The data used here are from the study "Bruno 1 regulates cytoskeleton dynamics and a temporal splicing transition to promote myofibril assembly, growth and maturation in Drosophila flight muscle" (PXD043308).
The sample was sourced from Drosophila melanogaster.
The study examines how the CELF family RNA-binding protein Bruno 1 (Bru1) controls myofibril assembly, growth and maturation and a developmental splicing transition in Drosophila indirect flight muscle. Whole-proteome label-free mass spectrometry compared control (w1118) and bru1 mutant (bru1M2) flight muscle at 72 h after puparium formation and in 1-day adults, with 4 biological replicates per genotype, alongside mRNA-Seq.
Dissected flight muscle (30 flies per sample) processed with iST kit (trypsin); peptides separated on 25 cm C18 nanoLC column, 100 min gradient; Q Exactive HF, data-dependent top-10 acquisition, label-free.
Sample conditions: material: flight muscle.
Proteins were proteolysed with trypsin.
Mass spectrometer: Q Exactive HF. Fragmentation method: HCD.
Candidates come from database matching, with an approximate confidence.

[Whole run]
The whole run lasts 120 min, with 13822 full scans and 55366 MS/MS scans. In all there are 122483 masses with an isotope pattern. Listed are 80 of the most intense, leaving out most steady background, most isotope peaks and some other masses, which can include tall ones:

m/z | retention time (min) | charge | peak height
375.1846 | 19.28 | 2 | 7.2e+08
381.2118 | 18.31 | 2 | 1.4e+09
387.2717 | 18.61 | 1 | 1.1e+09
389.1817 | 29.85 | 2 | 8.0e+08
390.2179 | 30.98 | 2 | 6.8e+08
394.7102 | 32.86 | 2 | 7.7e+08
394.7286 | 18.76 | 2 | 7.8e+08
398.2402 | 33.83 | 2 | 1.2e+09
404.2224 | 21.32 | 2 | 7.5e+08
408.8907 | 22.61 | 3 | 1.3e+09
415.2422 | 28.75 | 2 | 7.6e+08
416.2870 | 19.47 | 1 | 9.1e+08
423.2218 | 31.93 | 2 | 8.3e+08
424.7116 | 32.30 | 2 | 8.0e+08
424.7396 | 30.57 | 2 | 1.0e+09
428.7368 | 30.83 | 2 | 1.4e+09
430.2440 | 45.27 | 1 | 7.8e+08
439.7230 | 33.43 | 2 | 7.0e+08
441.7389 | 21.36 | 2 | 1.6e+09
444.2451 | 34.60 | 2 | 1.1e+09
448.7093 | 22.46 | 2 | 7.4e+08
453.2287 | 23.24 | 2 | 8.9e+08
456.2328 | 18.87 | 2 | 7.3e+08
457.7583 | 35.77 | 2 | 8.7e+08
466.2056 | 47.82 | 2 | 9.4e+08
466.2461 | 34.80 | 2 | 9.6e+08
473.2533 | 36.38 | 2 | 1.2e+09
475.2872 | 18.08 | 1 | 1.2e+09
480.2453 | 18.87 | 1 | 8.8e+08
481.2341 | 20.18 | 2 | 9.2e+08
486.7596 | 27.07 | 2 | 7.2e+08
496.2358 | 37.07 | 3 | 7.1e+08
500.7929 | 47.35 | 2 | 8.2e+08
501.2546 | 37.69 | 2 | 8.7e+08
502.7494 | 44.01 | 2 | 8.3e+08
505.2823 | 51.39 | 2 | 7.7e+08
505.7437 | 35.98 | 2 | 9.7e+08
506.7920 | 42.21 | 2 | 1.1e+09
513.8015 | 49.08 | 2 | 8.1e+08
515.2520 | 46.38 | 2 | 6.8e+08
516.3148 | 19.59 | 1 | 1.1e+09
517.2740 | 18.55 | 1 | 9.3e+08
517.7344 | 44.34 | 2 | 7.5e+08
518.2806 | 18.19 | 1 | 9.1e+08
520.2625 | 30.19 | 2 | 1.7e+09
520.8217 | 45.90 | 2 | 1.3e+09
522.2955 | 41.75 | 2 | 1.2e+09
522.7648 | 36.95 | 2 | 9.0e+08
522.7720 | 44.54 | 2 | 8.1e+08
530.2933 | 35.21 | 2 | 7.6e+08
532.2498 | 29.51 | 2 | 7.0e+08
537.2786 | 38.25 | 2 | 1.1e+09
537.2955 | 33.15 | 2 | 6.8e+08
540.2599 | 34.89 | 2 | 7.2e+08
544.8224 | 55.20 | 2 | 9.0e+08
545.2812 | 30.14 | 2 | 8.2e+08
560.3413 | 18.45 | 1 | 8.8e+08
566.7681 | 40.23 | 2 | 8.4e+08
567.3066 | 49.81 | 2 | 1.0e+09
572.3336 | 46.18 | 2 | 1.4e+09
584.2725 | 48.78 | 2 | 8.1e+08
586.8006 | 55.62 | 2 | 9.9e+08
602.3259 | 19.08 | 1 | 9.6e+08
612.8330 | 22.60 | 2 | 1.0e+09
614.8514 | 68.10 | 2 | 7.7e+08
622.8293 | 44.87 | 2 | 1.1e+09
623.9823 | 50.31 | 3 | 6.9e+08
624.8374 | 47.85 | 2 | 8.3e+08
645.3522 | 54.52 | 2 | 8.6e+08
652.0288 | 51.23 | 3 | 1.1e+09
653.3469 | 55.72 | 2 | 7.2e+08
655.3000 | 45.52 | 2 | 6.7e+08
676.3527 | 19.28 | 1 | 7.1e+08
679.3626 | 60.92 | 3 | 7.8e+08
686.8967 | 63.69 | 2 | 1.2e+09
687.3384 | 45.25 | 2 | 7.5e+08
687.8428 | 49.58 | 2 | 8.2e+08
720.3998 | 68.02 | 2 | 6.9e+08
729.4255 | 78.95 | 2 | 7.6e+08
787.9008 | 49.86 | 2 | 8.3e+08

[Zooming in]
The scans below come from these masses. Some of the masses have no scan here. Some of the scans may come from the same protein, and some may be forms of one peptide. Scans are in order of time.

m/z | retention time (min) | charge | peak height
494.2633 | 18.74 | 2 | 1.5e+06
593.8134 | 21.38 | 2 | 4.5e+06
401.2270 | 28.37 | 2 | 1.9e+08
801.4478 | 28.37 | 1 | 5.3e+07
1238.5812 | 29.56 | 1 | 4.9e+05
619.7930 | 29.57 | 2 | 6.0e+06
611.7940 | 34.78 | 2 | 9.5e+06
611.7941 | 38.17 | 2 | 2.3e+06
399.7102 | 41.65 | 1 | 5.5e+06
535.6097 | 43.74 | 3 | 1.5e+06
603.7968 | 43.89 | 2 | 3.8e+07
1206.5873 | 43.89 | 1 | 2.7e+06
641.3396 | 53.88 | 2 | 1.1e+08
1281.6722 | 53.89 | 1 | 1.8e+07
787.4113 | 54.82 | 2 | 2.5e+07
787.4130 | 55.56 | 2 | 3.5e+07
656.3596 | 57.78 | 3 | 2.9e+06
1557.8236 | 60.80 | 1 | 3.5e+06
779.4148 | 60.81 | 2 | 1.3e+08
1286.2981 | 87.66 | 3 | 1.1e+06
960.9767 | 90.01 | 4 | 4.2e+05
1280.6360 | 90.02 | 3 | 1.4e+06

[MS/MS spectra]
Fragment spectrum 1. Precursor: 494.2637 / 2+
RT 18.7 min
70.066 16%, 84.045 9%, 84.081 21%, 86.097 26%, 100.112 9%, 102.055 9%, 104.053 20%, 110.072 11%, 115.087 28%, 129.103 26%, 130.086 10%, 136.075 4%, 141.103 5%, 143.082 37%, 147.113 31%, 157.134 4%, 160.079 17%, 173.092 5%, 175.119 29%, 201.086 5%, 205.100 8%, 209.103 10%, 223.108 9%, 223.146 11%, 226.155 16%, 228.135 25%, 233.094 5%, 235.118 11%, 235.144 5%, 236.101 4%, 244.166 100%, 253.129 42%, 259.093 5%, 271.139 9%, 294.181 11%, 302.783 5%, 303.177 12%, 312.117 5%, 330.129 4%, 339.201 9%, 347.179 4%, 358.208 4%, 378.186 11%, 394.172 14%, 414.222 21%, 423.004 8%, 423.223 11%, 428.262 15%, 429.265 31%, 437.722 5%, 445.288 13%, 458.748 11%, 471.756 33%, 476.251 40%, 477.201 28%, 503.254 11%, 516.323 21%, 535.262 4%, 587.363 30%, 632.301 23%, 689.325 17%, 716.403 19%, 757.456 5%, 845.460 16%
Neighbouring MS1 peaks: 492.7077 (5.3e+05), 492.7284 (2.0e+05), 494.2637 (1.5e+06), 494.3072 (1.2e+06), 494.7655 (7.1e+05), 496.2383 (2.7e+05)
Possible peptides:
1. AAEEAAARAK | secure, 99%
Source protein: Stretchin-Mlck, isoform R (Strn-Mlck, A1ZA73)
Explained peaks: 84.05 E-H2O immonium, 84.08 K-NH3 immonium, 102.06 E immonium, 115.09 a2, 129.10 y1-H2O, 130.09 y1-NH3, 143.08 b2, 147.11 y1, 294.18 y6^2, 312.12 internal AEE-H2O, 330.13 internal AEE, 414.22 y8-H2O^2, 423.22 y8^2, 428.26 y4-NH3, 445.29 y4, 458.75 y9^2, 516.32 y5, 587.36 y6, 716.40 y7, 845.46 y8

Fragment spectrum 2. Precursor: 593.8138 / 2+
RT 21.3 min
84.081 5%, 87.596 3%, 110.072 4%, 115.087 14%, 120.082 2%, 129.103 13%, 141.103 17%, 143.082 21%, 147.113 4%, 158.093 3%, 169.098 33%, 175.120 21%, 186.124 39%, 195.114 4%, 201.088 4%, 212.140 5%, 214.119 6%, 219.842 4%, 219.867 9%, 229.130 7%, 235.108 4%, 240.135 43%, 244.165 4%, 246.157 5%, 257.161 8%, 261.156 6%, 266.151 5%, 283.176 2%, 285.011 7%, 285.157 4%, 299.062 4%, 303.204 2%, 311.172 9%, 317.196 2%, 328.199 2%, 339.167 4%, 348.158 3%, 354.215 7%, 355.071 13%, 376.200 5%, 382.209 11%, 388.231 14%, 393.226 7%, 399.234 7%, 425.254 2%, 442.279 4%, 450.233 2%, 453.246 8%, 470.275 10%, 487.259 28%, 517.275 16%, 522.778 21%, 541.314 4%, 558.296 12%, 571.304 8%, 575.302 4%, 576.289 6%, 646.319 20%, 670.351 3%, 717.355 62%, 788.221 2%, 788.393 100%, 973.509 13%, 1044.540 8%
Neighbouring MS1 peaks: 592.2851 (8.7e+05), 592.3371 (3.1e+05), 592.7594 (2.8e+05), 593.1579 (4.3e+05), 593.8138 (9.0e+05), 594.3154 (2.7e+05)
Possible peptides:
1. AAAK[Carbamidomethyl]AAEEAAAR | probable, 90%
Source protein: Stretchin-Mlck, isoform R (Strn-Mlck, A1ZA73)
Explained peaks: 115.09 a2, 143.08 b2, 158.09 y1-NH3, 175.12 y1, 186.12 a3, 201.09 internal AE, 214.12 b3, 229.13 y2-NH3, 246.16 y2, 257.16 internal AK[Carbamidomethyl], 317.20 y3, 328.20 internal AAK[Carbamidomethyl], 382.21 b4-NH3, 388.23 y4, 399.23 b4, 442.28 a5, 453.25 b5-NH3, 470.28 b5, 487.26 y9^2, 517.28 y5, 522.78 y10^2, 541.31 b6, 558.30 y11^2, 646.32 y6, 670.35 b7, 717.36 y7, 788.39 y8, 973.51 y9, 1044.54 y10

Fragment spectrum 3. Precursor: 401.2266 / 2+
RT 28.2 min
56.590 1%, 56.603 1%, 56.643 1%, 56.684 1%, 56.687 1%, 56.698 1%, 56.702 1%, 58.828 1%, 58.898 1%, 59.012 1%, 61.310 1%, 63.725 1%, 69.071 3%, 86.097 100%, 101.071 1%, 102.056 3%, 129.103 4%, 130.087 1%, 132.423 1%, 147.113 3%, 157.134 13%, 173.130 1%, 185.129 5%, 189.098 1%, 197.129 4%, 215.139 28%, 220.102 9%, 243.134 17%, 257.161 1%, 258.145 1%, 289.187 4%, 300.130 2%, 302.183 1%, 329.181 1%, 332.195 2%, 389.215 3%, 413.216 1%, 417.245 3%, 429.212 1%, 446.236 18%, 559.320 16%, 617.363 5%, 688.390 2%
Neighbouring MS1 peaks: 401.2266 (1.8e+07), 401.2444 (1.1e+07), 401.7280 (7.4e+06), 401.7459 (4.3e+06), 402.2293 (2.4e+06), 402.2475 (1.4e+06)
Possible peptides:
1. LEIGGGQK | secure, 99%
Source protein: Stretchin-Mlck, isoform R (Strn-Mlck, A1ZA73)
Explained peaks: 86.10 L/I immonium, 101.07 Q immonium, 102.06 E immonium, 129.10 y1-H2O, 130.09 y1-NH3, 147.11 y1, 215.14 a2, 243.13 b2, 257.16 y2-H2O, 258.15 y2-NH3, 300.13 internal GGGQ, 332.20 y3, 389.22 y4, 429.21 y5-NH3, 446.24 y5, 559.32 y6

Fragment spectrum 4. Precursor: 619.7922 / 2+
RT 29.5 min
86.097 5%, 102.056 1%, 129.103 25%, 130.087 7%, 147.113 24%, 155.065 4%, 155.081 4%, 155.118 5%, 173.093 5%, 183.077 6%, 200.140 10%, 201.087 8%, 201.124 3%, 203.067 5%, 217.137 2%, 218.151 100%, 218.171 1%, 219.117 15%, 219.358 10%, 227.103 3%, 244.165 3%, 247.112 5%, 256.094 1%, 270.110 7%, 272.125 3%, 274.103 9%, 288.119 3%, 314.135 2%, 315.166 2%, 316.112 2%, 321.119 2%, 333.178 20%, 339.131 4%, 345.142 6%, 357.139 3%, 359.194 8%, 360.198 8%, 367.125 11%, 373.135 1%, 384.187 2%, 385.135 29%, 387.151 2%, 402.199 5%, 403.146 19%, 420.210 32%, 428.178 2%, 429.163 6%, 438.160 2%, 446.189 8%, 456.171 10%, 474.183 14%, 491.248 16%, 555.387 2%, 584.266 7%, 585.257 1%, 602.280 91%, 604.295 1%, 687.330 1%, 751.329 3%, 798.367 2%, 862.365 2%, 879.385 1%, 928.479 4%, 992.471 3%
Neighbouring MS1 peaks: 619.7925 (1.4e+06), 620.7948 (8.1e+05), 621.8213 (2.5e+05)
Possible peptides:
1. M[Oxidation]VLQM[Oxidation]EEQAK | secure, 99%
Source protein: Stretchin-Mlck, isoform R (Strn-Mlck, A1ZA73)
Explained peaks: 86.10 L/I immonium, 102.06 E immonium, 129.10 y1-H2O, 130.09 y1-NH3, 147.11 y1, 200.14 y2-H2O, 201.12 y2-NH3, 218.15 y2, 219.12 a2, 247.11 b2, 360.20 b3, 387.15 internal EEQ, 604.30 y5, 687.33 y6-CH4SO, 751.33 y6, 862.37 y7-NH3, 879.39 y7, 928.48 y8-CH4SO, 992.47 y8

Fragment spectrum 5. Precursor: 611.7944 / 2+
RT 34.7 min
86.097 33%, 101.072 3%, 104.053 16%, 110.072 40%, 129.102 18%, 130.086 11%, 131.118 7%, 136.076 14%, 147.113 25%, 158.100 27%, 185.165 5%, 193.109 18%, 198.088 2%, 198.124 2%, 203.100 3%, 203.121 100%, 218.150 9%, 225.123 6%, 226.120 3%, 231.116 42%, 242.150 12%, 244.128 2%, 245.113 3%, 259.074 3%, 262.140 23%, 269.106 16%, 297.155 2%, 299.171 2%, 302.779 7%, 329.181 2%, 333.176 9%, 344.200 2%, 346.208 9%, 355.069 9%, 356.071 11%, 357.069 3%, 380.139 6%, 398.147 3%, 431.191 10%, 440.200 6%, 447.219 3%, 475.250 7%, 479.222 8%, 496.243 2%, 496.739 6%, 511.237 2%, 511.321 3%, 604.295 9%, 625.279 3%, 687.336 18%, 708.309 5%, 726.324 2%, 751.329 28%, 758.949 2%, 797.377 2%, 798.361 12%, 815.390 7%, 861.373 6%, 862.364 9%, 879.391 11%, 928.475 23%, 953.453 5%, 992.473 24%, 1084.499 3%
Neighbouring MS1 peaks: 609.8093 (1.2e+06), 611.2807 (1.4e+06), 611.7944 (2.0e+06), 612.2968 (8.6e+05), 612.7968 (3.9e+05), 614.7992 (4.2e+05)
Relative to scan 4, the neutral mass is about 16.00 Da lighter. Recurring here: that scan's y1, y2, y5, y6, y7 and y8. Moved by the same mass: scan 4's b2 to 231.12, b3 to 344.20.
Possible peptides:
1. MVLQM[Oxidation]EEQAK | secure, 99%
Source protein: Stretchin-Mlck, isoform R (Strn-Mlck, A1ZA73)
Explained peaks: 86.10 L/I immonium, 101.07 Q immonium, 104.05 M immonium, 129.10 y1-H2O, 130.09 y1-NH3, 147.11 y1, 203.12 a2, 218.15 y2, 231.12 b2, 242.15 internal LQ, 329.18 y3-NH3, 344.20 b3, 346.21 y3, 431.19 y7-H2O^2, 440.20 y7^2, 475.25 y4, 496.74 y8^2, 604.30 y5, 687.34 y6-CH4SO, 751.33 y6, 815.39 y7-CH4SO, 861.37 y7-H2O, 862.36 y7-NH3, 879.39 y7, 928.48 y8-CH4SO, 992.47 y8
Looks chimeric with: HMELNTYADK/2 at m/z 611.28, with 262.14 y2, 269.11 b2, 333.18 y3, 398.15 b3, 496.24 y4, 511.24 b4, 625.28 b5, 726.32 b6, 953.45 y8, 1084.50 y9

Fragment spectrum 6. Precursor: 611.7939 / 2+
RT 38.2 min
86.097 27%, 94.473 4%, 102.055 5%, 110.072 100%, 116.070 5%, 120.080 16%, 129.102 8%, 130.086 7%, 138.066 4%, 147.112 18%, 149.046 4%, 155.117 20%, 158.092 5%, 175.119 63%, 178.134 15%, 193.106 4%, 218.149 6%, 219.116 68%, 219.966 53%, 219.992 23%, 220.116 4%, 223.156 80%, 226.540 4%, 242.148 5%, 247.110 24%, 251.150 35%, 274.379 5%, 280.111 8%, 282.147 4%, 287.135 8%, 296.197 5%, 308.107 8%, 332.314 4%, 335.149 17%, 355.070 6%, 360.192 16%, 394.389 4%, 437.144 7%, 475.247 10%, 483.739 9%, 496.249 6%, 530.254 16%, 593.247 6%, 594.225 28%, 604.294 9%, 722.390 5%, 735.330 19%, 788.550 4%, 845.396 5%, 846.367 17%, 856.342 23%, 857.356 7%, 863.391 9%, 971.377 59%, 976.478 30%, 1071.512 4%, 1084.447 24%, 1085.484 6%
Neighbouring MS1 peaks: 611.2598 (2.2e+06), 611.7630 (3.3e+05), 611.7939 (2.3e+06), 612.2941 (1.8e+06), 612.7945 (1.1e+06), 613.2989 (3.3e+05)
The same precursor as scan 5, but 3 min later. A modification may sit on another residue here, which would move the fragments between the two sites. Recurring here: that scan's y1, y2, y4 and y5.
Possible peptides:
1. M[Oxidation]VLQMEEQAK | secure, 99%
Source protein: Stretchin-Mlck, isoform R (Strn-Mlck, A1ZA73)
Explained peaks: 86.10 L/I immonium, 102.06 E immonium, 129.10 y1-H2O, 130.09 y1-NH3, 147.11 y1, 218.15 y2, 219.12 a2, 247.11 b2, 296.20 b3-CH4SO, 360.19 b3, 475.25 y4, 604.29 y5, 735.33 y6, 846.37 y7-NH3, 863.39 y7, 976.48 y8

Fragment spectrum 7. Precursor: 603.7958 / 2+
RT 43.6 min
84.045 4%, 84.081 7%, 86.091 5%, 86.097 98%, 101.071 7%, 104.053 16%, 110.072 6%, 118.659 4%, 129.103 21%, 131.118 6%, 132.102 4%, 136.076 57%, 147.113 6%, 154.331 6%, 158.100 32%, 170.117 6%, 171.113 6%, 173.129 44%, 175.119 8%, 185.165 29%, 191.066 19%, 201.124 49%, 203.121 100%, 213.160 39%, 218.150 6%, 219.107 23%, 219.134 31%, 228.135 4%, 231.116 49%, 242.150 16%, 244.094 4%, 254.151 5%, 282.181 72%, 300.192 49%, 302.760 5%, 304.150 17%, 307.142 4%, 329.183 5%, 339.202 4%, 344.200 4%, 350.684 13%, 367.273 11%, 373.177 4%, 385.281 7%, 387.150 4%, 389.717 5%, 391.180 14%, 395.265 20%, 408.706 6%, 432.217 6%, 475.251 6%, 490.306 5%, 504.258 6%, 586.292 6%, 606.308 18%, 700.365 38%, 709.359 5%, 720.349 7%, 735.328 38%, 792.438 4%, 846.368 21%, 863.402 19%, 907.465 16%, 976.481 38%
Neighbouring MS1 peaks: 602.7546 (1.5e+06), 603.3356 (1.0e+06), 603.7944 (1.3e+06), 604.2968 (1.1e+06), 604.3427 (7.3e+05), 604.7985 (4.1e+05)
Against scan 6, this peptide measures about 16.00 Da lighter. The peaks in common include that scan's y1, y2, y4, y6 and y8. Moved by the same mass: scan 6's b2 to 231.12, b3 to 344.20.
Possible peptides:
1. MVLQMEEQAK | secure, 99%
Source protein: Stretchin-Mlck, isoform R (Strn-Mlck, A1ZA73)
Explained peaks: 84.05 E-H2O immonium, 84.08 K-NH3 immonium, 86.10 L/I immonium, 101.07 Q immonium, 104.05 M immonium, 129.10 y1-H2O, 147.11 y1, 201.12 y2-NH3, 203.12 a2, 218.15 y2, 231.12 b2, 329.18 y3-NH3, 344.20 b3, 387.15 internal EEQ, 475.25 y4, 735.33 y6, 846.37 y7-NH3, 976.48 y8

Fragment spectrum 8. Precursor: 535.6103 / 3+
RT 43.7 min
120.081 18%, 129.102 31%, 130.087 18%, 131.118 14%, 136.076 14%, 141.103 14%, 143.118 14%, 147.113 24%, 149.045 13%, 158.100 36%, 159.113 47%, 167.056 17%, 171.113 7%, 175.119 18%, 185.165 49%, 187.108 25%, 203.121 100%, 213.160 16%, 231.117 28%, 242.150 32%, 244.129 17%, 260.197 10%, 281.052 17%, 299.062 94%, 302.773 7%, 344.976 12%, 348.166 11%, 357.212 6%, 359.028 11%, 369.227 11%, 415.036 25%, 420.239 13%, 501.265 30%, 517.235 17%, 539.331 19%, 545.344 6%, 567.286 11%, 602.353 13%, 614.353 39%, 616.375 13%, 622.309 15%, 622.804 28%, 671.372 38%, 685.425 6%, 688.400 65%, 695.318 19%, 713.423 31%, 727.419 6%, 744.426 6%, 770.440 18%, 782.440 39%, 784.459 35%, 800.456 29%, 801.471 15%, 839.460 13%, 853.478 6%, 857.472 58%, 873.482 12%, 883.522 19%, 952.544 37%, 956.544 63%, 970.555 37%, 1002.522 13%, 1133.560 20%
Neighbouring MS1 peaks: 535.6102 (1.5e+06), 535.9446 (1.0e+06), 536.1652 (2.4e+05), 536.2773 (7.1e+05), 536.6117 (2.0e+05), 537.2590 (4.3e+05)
Compared with scan 7, this peptide measures about 398.23 Da heavier. Shared peaks include that scan's b2 and y1. Shifted by that mass: that scan's y2 to 616.38 (y6 here), y4 to 873.48 (y8 here), y6 to 1133.56 (y10 here).
Possible peptides:
1. MVLQMEEQAK[Carbamidomethyl]AAAK | favoured, 70%
Source protein: Stretchin-Mlck, isoform R (Strn-Mlck, A1ZA73), if the peptide is right
Explained peaks: 129.10 y1-H2O, 130.09 y1-NH3, 147.11 y1, 203.12 a2, 231.12 b2, 545.34 y5, 567.29 y10^2, 616.38 y6, 622.31 y11-H2O^2, 622.80 y11-NH3^2, 727.42 y7-NH3, 744.43 y7, 873.48 y8, 1002.52 y9, 1133.56 y10

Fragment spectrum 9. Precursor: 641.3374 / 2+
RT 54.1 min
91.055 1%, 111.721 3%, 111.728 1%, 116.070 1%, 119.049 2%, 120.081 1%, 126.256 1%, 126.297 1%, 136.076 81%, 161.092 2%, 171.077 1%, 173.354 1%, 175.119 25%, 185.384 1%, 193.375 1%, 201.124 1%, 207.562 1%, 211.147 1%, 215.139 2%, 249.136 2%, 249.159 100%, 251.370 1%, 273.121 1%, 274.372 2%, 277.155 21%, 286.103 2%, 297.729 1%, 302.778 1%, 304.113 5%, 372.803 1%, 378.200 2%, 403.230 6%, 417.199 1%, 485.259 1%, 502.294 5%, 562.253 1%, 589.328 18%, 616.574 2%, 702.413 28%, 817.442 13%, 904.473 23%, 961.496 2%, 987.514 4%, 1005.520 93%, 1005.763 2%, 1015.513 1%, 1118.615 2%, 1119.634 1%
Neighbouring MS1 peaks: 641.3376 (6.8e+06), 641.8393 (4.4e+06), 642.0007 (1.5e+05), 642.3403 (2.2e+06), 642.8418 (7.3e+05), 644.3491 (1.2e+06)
Possible peptides:
1. YITSDLSVIDR | secure, 99%
Source protein: Stretchin-Mlck, isoform R (Strn-Mlck, A1ZA73)
Explained peaks: 136.08 Y immonium, 175.12 y1, 201.12 internal LS, 215.14 internal IT, 249.16 a2, 273.12 y2-NH3, 277.16 b2, 286.10 internal TSD-H2O, 304.11 internal TSD, 378.20 b3, 403.23 y3, 417.20 internal ITSD, 502.29 y4, 562.25 b5-H2O, 589.33 y5, 702.41 y6, 817.44 y7, 904.47 y8, 987.51 y9-H2O, 1005.52 y9, 1118.62 y10

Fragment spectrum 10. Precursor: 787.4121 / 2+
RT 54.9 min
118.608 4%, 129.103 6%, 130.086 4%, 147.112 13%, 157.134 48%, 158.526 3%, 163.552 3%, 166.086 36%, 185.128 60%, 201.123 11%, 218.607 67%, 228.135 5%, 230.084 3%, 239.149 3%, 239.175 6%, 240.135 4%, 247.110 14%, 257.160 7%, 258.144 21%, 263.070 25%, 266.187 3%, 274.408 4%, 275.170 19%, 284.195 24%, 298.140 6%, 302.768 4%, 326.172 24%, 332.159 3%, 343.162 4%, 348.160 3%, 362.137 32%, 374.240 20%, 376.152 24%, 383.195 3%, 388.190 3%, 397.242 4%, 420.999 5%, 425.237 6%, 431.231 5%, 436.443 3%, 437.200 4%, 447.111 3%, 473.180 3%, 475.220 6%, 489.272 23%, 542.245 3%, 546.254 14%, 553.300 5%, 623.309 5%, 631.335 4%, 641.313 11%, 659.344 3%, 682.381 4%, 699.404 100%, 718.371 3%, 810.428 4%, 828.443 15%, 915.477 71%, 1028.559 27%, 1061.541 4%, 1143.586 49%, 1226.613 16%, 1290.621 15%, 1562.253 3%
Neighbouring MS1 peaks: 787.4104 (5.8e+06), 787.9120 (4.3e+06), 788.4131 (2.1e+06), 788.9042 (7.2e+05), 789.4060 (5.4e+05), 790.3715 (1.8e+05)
Possible peptides:
1. ALVM[Oxidation]DISEPLDVQK | secure, 99%
Source protein: Stretchin-Mlck, isoform R (Strn-Mlck, A1ZA73)
Explained peaks: 129.10 y1-H2O, 130.09 y1-NH3, 147.11 y1, 157.13 a2, 185.13 b2, 201.12 internal IS, 228.14 internal VQ, 247.11 internal VM[Oxidation], 257.16 y2-H2O, 258.14 y2-NH3, 263.07 internal M[Oxidation]D, 266.19 b3-H2O, 275.17 y2, 284.20 b3, 326.17 internal PLD, 343.16 internal DVQ, 362.14 internal VM[Oxidation]D, 374.24 y3, 376.15 internal M[Oxidation]DI, 425.24 internal PLDV, 431.23 b4, 475.22 internal LVM[Oxidation]D, 546.25 b5, 553.30 internal PLDVQ, 659.34 b6, 682.38 y6-NH3, 699.40 y6, 810.43 y7-H2O, 828.44 y7, 915.48 y8, 1028.56 y9, 1143.59 y10, 1290.62 y11

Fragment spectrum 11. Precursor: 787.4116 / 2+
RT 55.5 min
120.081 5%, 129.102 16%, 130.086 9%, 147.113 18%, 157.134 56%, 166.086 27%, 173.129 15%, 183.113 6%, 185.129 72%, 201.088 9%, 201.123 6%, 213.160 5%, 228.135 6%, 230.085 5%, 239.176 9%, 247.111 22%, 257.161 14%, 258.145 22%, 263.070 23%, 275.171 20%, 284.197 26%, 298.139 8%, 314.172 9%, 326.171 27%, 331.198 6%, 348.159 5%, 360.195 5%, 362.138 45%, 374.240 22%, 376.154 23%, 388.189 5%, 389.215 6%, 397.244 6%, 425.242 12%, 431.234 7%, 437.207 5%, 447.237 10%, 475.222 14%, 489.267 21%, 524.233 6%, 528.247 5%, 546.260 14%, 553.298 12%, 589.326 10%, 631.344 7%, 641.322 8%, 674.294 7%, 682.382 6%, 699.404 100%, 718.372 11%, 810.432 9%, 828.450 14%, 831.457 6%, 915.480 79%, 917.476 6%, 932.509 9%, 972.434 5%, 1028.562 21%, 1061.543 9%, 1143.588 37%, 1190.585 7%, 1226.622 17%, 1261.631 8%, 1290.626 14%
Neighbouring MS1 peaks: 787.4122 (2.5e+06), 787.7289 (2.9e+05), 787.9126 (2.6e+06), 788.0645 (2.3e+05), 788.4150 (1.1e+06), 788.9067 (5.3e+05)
Same precursor as scan 10. Recurring here: that scan's y2, y3, y6, y7, y8, y9, y10 and y11.
Possible peptides:
1. ALVM[Oxidation]DISEPLDVQK | secure, 99%
Source protein: Stretchin-Mlck, isoform R (Strn-Mlck, A1ZA73)
Explained peaks: 129.10 y1-H2O, 130.09 y1-NH3, 147.11 y1, 157.13 a2, 173.13 internal IS-CO, 183.11 internal IS-H2O, 185.13 b2, 201.12 internal IS, 213.16 internal LV, 228.14 internal VQ, 247.11 internal VM[Oxidation], 257.16 y2-H2O, 258.15 y2-NH3, 263.07 internal M[Oxidation]D, 275.17 y2, 284.20 b3, 326.17 internal PLD, 360.20 internal LVM[Oxidation], 362.14 internal VM[Oxidation]D, 374.24 y3, 376.15 internal M[Oxidation]DI, 425.24 internal PLDV, 431.23 b4, 475.22 internal LVM[Oxidation]D, 489.27 y4, 528.25 b5-H2O, 546.26 b5, 553.30 internal PLDVQ, 682.38 y6-NH3, 699.40 y6, 810.43 y7-H2O, 828.45 y7, 915.48 y8, 1028.56 y9, 1143.59 y10, 1226.62 y11-CH4SO, 1290.63 y11

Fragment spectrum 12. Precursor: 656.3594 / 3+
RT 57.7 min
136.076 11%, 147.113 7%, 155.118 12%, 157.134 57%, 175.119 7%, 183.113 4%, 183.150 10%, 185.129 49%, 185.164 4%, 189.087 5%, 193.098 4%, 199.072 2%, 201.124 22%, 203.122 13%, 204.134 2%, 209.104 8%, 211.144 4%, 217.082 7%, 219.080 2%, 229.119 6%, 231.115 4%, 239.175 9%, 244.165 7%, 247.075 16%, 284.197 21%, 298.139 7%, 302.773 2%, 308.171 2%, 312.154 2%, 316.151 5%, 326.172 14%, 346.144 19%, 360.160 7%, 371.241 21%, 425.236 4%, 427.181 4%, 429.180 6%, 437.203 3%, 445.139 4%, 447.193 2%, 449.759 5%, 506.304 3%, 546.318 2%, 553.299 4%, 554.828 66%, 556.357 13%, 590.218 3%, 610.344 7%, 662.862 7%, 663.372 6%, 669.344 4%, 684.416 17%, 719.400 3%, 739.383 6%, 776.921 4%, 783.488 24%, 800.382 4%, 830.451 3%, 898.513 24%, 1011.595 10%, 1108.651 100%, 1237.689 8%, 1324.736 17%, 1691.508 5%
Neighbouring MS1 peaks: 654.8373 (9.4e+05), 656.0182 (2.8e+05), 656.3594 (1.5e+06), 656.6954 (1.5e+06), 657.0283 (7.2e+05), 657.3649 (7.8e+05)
Possible peptides:
1. ALVMDISEPLDVQK[Carbamidomethyl]PVR | probable, 90%
Source protein: Stretchin-Mlck, isoform R (Strn-Mlck, A1ZA73)
Explained peaks: 157.13 a2, 175.12 y1, 183.11 internal IS-H2O, 183.15 internal PL-CO, 185.13 b2, 189.09 internal SE-CO, 199.07 internal SE-H2O, 201.12 internal IS, 203.12 internal VM-CO, 211.14 internal PL, 217.08 internal SE, 219.08 internal MD-CO, 229.12 internal DI, 231.12 internal VM, 247.08 internal MD, 284.20 b3, 298.14 internal DIS-H2O, 316.15 internal DIS, 326.17 internal PLD, 346.14 internal VMD, 360.16 internal MDI, 371.24 y3, 447.19 internal MDIS, 449.76 y7^2, 506.30 y8^2, 546.32 y9-NH3^2, 553.30 internal PLDVQ, 554.83 y9^2, 556.36 y4, 610.34 y10-H2O^2, 662.86 y11^2, 684.42 y5, 776.92 y13^2, 783.49 y6, 898.51 y7, 1011.60 y8, 1108.65 y9, 1237.69 y10, 1324.74 y11

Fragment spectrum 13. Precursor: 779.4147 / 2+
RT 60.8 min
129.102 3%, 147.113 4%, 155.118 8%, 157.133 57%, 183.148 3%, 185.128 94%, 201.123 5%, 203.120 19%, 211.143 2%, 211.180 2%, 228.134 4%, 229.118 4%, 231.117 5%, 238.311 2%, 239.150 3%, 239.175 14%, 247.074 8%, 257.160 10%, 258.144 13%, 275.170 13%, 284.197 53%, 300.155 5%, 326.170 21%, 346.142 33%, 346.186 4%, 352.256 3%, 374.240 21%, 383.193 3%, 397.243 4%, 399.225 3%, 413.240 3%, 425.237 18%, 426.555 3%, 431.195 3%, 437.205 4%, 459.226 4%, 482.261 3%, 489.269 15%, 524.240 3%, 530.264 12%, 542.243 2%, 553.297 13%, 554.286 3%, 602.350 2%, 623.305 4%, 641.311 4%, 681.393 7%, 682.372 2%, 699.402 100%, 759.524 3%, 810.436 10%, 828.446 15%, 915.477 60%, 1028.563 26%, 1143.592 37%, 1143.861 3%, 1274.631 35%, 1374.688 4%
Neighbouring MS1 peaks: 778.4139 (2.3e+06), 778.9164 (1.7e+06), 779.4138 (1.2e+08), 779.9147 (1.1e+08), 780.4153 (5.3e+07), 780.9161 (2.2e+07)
Against scan 11, the neutral mass is about 15.99 Da lighter. Shared peaks include scan 11's y2, y3, y4, y6, y7, y8, y9 and y10. Moved by the same mass: that scan's b5 to 530.26, y11 to 1274.63.
Possible peptides:
1. ALVMDISEPLDVQK | secure, 99%
Source protein: Stretchin-Mlck, isoform R (Strn-Mlck, A1ZA73)
Explained peaks: 129.10 y1-H2O, 147.11 y1, 157.13 a2, 183.15 internal PL-CO, 185.13 b2, 201.12 internal IS, 203.12 internal VM-CO, 211.14 internal PL, 228.13 internal VQ, 229.12 internal DI, 231.12 internal VM, 247.07 internal MD, 257.16 y2-H2O, 258.14 y2-NH3, 275.17 y2, 284.20 b3, 326.17 internal PLD, 346.14 internal VMD, 374.24 y3, 425.24 internal PLDV, 459.23 internal LVMD, 489.27 y4, 530.26 b5, 553.30 internal PLDVQ, 602.35 y5, 681.39 y6-H2O, 682.37 y6-NH3, 699.40 y6, 810.44 y7-H2O, 828.45 y7, 915.48 y8, 1028.56 y9, 1143.59 y10, 1274.63 y11

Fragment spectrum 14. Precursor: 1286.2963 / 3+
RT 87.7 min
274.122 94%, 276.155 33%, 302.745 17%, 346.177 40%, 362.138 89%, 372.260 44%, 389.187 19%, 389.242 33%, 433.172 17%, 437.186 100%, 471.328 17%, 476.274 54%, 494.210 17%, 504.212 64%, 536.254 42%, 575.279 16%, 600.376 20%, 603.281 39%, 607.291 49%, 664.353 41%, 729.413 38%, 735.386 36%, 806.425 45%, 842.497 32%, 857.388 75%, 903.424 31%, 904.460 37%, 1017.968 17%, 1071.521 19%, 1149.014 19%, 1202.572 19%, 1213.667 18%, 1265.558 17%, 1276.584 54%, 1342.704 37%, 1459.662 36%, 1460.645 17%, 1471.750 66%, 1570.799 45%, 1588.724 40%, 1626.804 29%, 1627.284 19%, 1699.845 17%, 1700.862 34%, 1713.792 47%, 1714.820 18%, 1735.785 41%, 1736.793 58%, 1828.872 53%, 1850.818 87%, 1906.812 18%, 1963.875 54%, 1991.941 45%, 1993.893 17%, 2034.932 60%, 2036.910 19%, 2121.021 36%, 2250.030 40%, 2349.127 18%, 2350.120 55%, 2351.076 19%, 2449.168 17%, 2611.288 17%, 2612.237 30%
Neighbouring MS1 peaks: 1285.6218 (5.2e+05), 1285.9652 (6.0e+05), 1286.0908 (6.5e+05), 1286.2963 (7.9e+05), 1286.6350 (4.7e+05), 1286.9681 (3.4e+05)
Possible peptides:
1. AAVM[Oxidation]DVSNVEVIYVVEEYEEVEEEEIIEEVKPK at M+2 | secure, 98%
Source protein: Stretchin-Mlck, isoform R (Strn-Mlck, A1ZA73)
Explained peaks: 362.14 internal VM[Oxidation]D, 372.26 y3, 389.19 b4, 433.17 internal AVM[Oxidation]D, 471.33 y4, 504.21 b5, 600.38 y5, 603.28 b6, 729.41 y6, 842.50 y7, 903.42 b9, 1213.67 y10, 1342.70 y11, 1471.75 y12, 1570.80 y13, 1626.80 y27^2, 1699.85 y14, 1700.86 y14 iso1, 1828.87 y15, 1991.94 y16, 2121.02 y17, 2250.03 y18, 2349.13 y19, 2350.12 y19 iso1, 2449.17 b22-CH4SO, 2611.29 y21

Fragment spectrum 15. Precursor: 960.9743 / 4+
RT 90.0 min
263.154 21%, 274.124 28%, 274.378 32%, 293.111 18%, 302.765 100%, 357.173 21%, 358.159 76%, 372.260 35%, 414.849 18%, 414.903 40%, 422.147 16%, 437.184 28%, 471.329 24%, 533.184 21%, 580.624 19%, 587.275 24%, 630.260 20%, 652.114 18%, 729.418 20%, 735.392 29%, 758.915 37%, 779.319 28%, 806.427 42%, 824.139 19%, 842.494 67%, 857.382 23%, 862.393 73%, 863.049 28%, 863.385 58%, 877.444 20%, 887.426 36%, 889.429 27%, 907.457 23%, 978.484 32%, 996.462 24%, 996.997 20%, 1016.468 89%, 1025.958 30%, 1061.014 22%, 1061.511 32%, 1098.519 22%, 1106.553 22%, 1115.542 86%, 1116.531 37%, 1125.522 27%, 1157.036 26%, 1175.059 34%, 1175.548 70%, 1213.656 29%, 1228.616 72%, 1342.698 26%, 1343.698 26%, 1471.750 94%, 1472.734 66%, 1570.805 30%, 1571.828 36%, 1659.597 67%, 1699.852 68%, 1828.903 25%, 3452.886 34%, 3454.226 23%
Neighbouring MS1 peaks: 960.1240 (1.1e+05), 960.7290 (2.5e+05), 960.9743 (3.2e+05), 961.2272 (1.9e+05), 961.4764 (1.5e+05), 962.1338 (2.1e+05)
Possible peptides:
1. AAVMDVSNVEVIYVVEEYEEVEEEEIIEEVKPK at M+2 | secure, 99%
Source protein: Stretchin-Mlck, isoform R (Strn-Mlck, A1ZA73)
Explained peaks: 293.11 internal EY, 358.16 internal VEE, 372.26 y3, 471.33 y4, 587.28 b6, 729.42 y6, 842.49 y7, 887.43 b9, 1016.47 b10, 1061.01 y17^2, 1061.51 y17^2 iso1, 1098.52 b11-NH3, 1115.54 b11, 1116.53 y18-H2O^2, 1125.52 y18^2, 1175.06 y19^2, 1213.66 y10, 1228.62 b12, 1342.70 y11, 1343.70 y11 iso1, 1471.75 y12, 1472.73 b14-H2O, 1570.81 y13, 1571.83 b15-H2O, 1699.85 y14, 1828.90 y15

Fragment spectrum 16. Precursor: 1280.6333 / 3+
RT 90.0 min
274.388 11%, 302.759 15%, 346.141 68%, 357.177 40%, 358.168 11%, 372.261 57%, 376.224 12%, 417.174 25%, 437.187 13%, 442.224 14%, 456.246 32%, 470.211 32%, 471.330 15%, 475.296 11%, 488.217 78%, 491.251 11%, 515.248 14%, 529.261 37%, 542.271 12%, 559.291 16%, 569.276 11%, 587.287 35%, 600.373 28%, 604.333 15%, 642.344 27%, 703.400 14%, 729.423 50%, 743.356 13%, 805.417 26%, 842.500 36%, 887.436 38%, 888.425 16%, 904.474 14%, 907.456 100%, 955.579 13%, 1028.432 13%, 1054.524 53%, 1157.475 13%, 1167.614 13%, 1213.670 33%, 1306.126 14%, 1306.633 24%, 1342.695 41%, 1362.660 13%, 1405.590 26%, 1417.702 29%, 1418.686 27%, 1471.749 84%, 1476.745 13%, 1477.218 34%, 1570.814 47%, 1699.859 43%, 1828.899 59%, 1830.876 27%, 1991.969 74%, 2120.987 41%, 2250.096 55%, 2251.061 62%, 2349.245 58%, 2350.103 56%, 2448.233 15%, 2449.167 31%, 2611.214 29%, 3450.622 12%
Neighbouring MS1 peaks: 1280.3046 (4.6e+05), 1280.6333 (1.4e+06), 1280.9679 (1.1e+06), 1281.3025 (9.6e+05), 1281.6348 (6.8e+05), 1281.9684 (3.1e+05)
Possible peptides:
1. AAVMDVSNVEVIYVVEEYEEVEEEEIIEEVKPK at M+1 | probable, 95%
Source protein: Stretchin-Mlck, isoform R (Strn-Mlck, A1ZA73)
Explained peaks: 346.14 internal VMD, 372.26 y3, 376.22 internal VIY, 470.21 b5-H2O, 471.33 y4, 488.22 b5, 491.25 internal YVVE, 559.29 a6, 569.28 b6-H2O, 587.29 b6, 600.37 y5, 729.42 y6, 842.50 y7, 887.44 b9, 955.58 y8, 1213.67 y10, 1306.13 y21^2, 1306.63 y21^2 iso1, 1342.70 y11, 1362.66 y22^2, 1471.75 y12, 1476.75 y24^2, 1570.81 y13, 1699.86 y14, 1828.90 y15, 1830.88 b17-NH3, 1991.97 y16, 2120.99 y17, 2250.10 y18, 2251.06 b20-H2O, 2350.10 b21-H2O, 2448.23 y20, 2611.21 y21, 3450.62 b30-NH3

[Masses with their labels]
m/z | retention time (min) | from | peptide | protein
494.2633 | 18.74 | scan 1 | AAEEAAARAK | Strn-Mlck
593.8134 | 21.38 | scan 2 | AAAK[Carbamidomethyl]AAEEAAAR | Strn-Mlck
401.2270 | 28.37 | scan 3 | LEIGGGQK | Strn-Mlck
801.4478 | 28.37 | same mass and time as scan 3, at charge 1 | LEIGGGQK | Strn-Mlck
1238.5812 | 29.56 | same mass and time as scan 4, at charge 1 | M[Oxidation]VLQM[Oxidation]EEQAK | Strn-Mlck
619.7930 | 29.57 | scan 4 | M[Oxidation]VLQM[Oxidation]EEQAK | Strn-Mlck
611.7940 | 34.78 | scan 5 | MVLQM[Oxidation]EEQAK | Strn-Mlck
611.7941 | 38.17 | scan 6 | M[Oxidation]VLQMEEQAK | Strn-Mlck
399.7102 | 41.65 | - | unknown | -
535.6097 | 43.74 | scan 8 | MVLQMEEQAK[Carbamidomethyl]AAAK (uncertain) | Strn-Mlck, if the peptide is right
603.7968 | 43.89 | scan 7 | MVLQMEEQAK | Strn-Mlck
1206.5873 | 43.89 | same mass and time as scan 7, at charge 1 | MVLQMEEQAK | Strn-Mlck
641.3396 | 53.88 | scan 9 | YITSDLSVIDR | Strn-Mlck
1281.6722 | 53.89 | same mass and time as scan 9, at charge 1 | YITSDLSVIDR | Strn-Mlck
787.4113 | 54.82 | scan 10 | ALVM[Oxidation]DISEPLDVQK | Strn-Mlck
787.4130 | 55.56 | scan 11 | ALVM[Oxidation]DISEPLDVQK | Strn-Mlck
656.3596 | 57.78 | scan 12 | ALVMDISEPLDVQK[Carbamidomethyl]PVR | Strn-Mlck
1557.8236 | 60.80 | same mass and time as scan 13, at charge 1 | ALVMDISEPLDVQK | Strn-Mlck
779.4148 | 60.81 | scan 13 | ALVMDISEPLDVQK | Strn-Mlck
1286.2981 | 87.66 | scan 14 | AAVM[Oxidation]DVSNVEVIYVVEEYEEVEEEEIIEEVKPK at M+2 | Strn-Mlck
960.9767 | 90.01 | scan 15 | AAVMDVSNVEVIYVVEEYEEVEEEEIIEEVKPK at M+2 | Strn-Mlck
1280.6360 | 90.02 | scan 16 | AAVMDVSNVEVIYVVEEYEEVEEEEIIEEVKPK at M+1 | Strn-Mlck

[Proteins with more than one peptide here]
- Scans 1, 2, 3, 4, 5, 6, 7, 9, 10, 11, 12, 13, 14, 15 and 16: 8 peptides of Stretchin-Mlck, isoform R (Strn-Mlck, A1ZA73). These scans cover residues 111-171, 250-257 and 279-302 of its 1918 residues. Scan 8 may belong here too.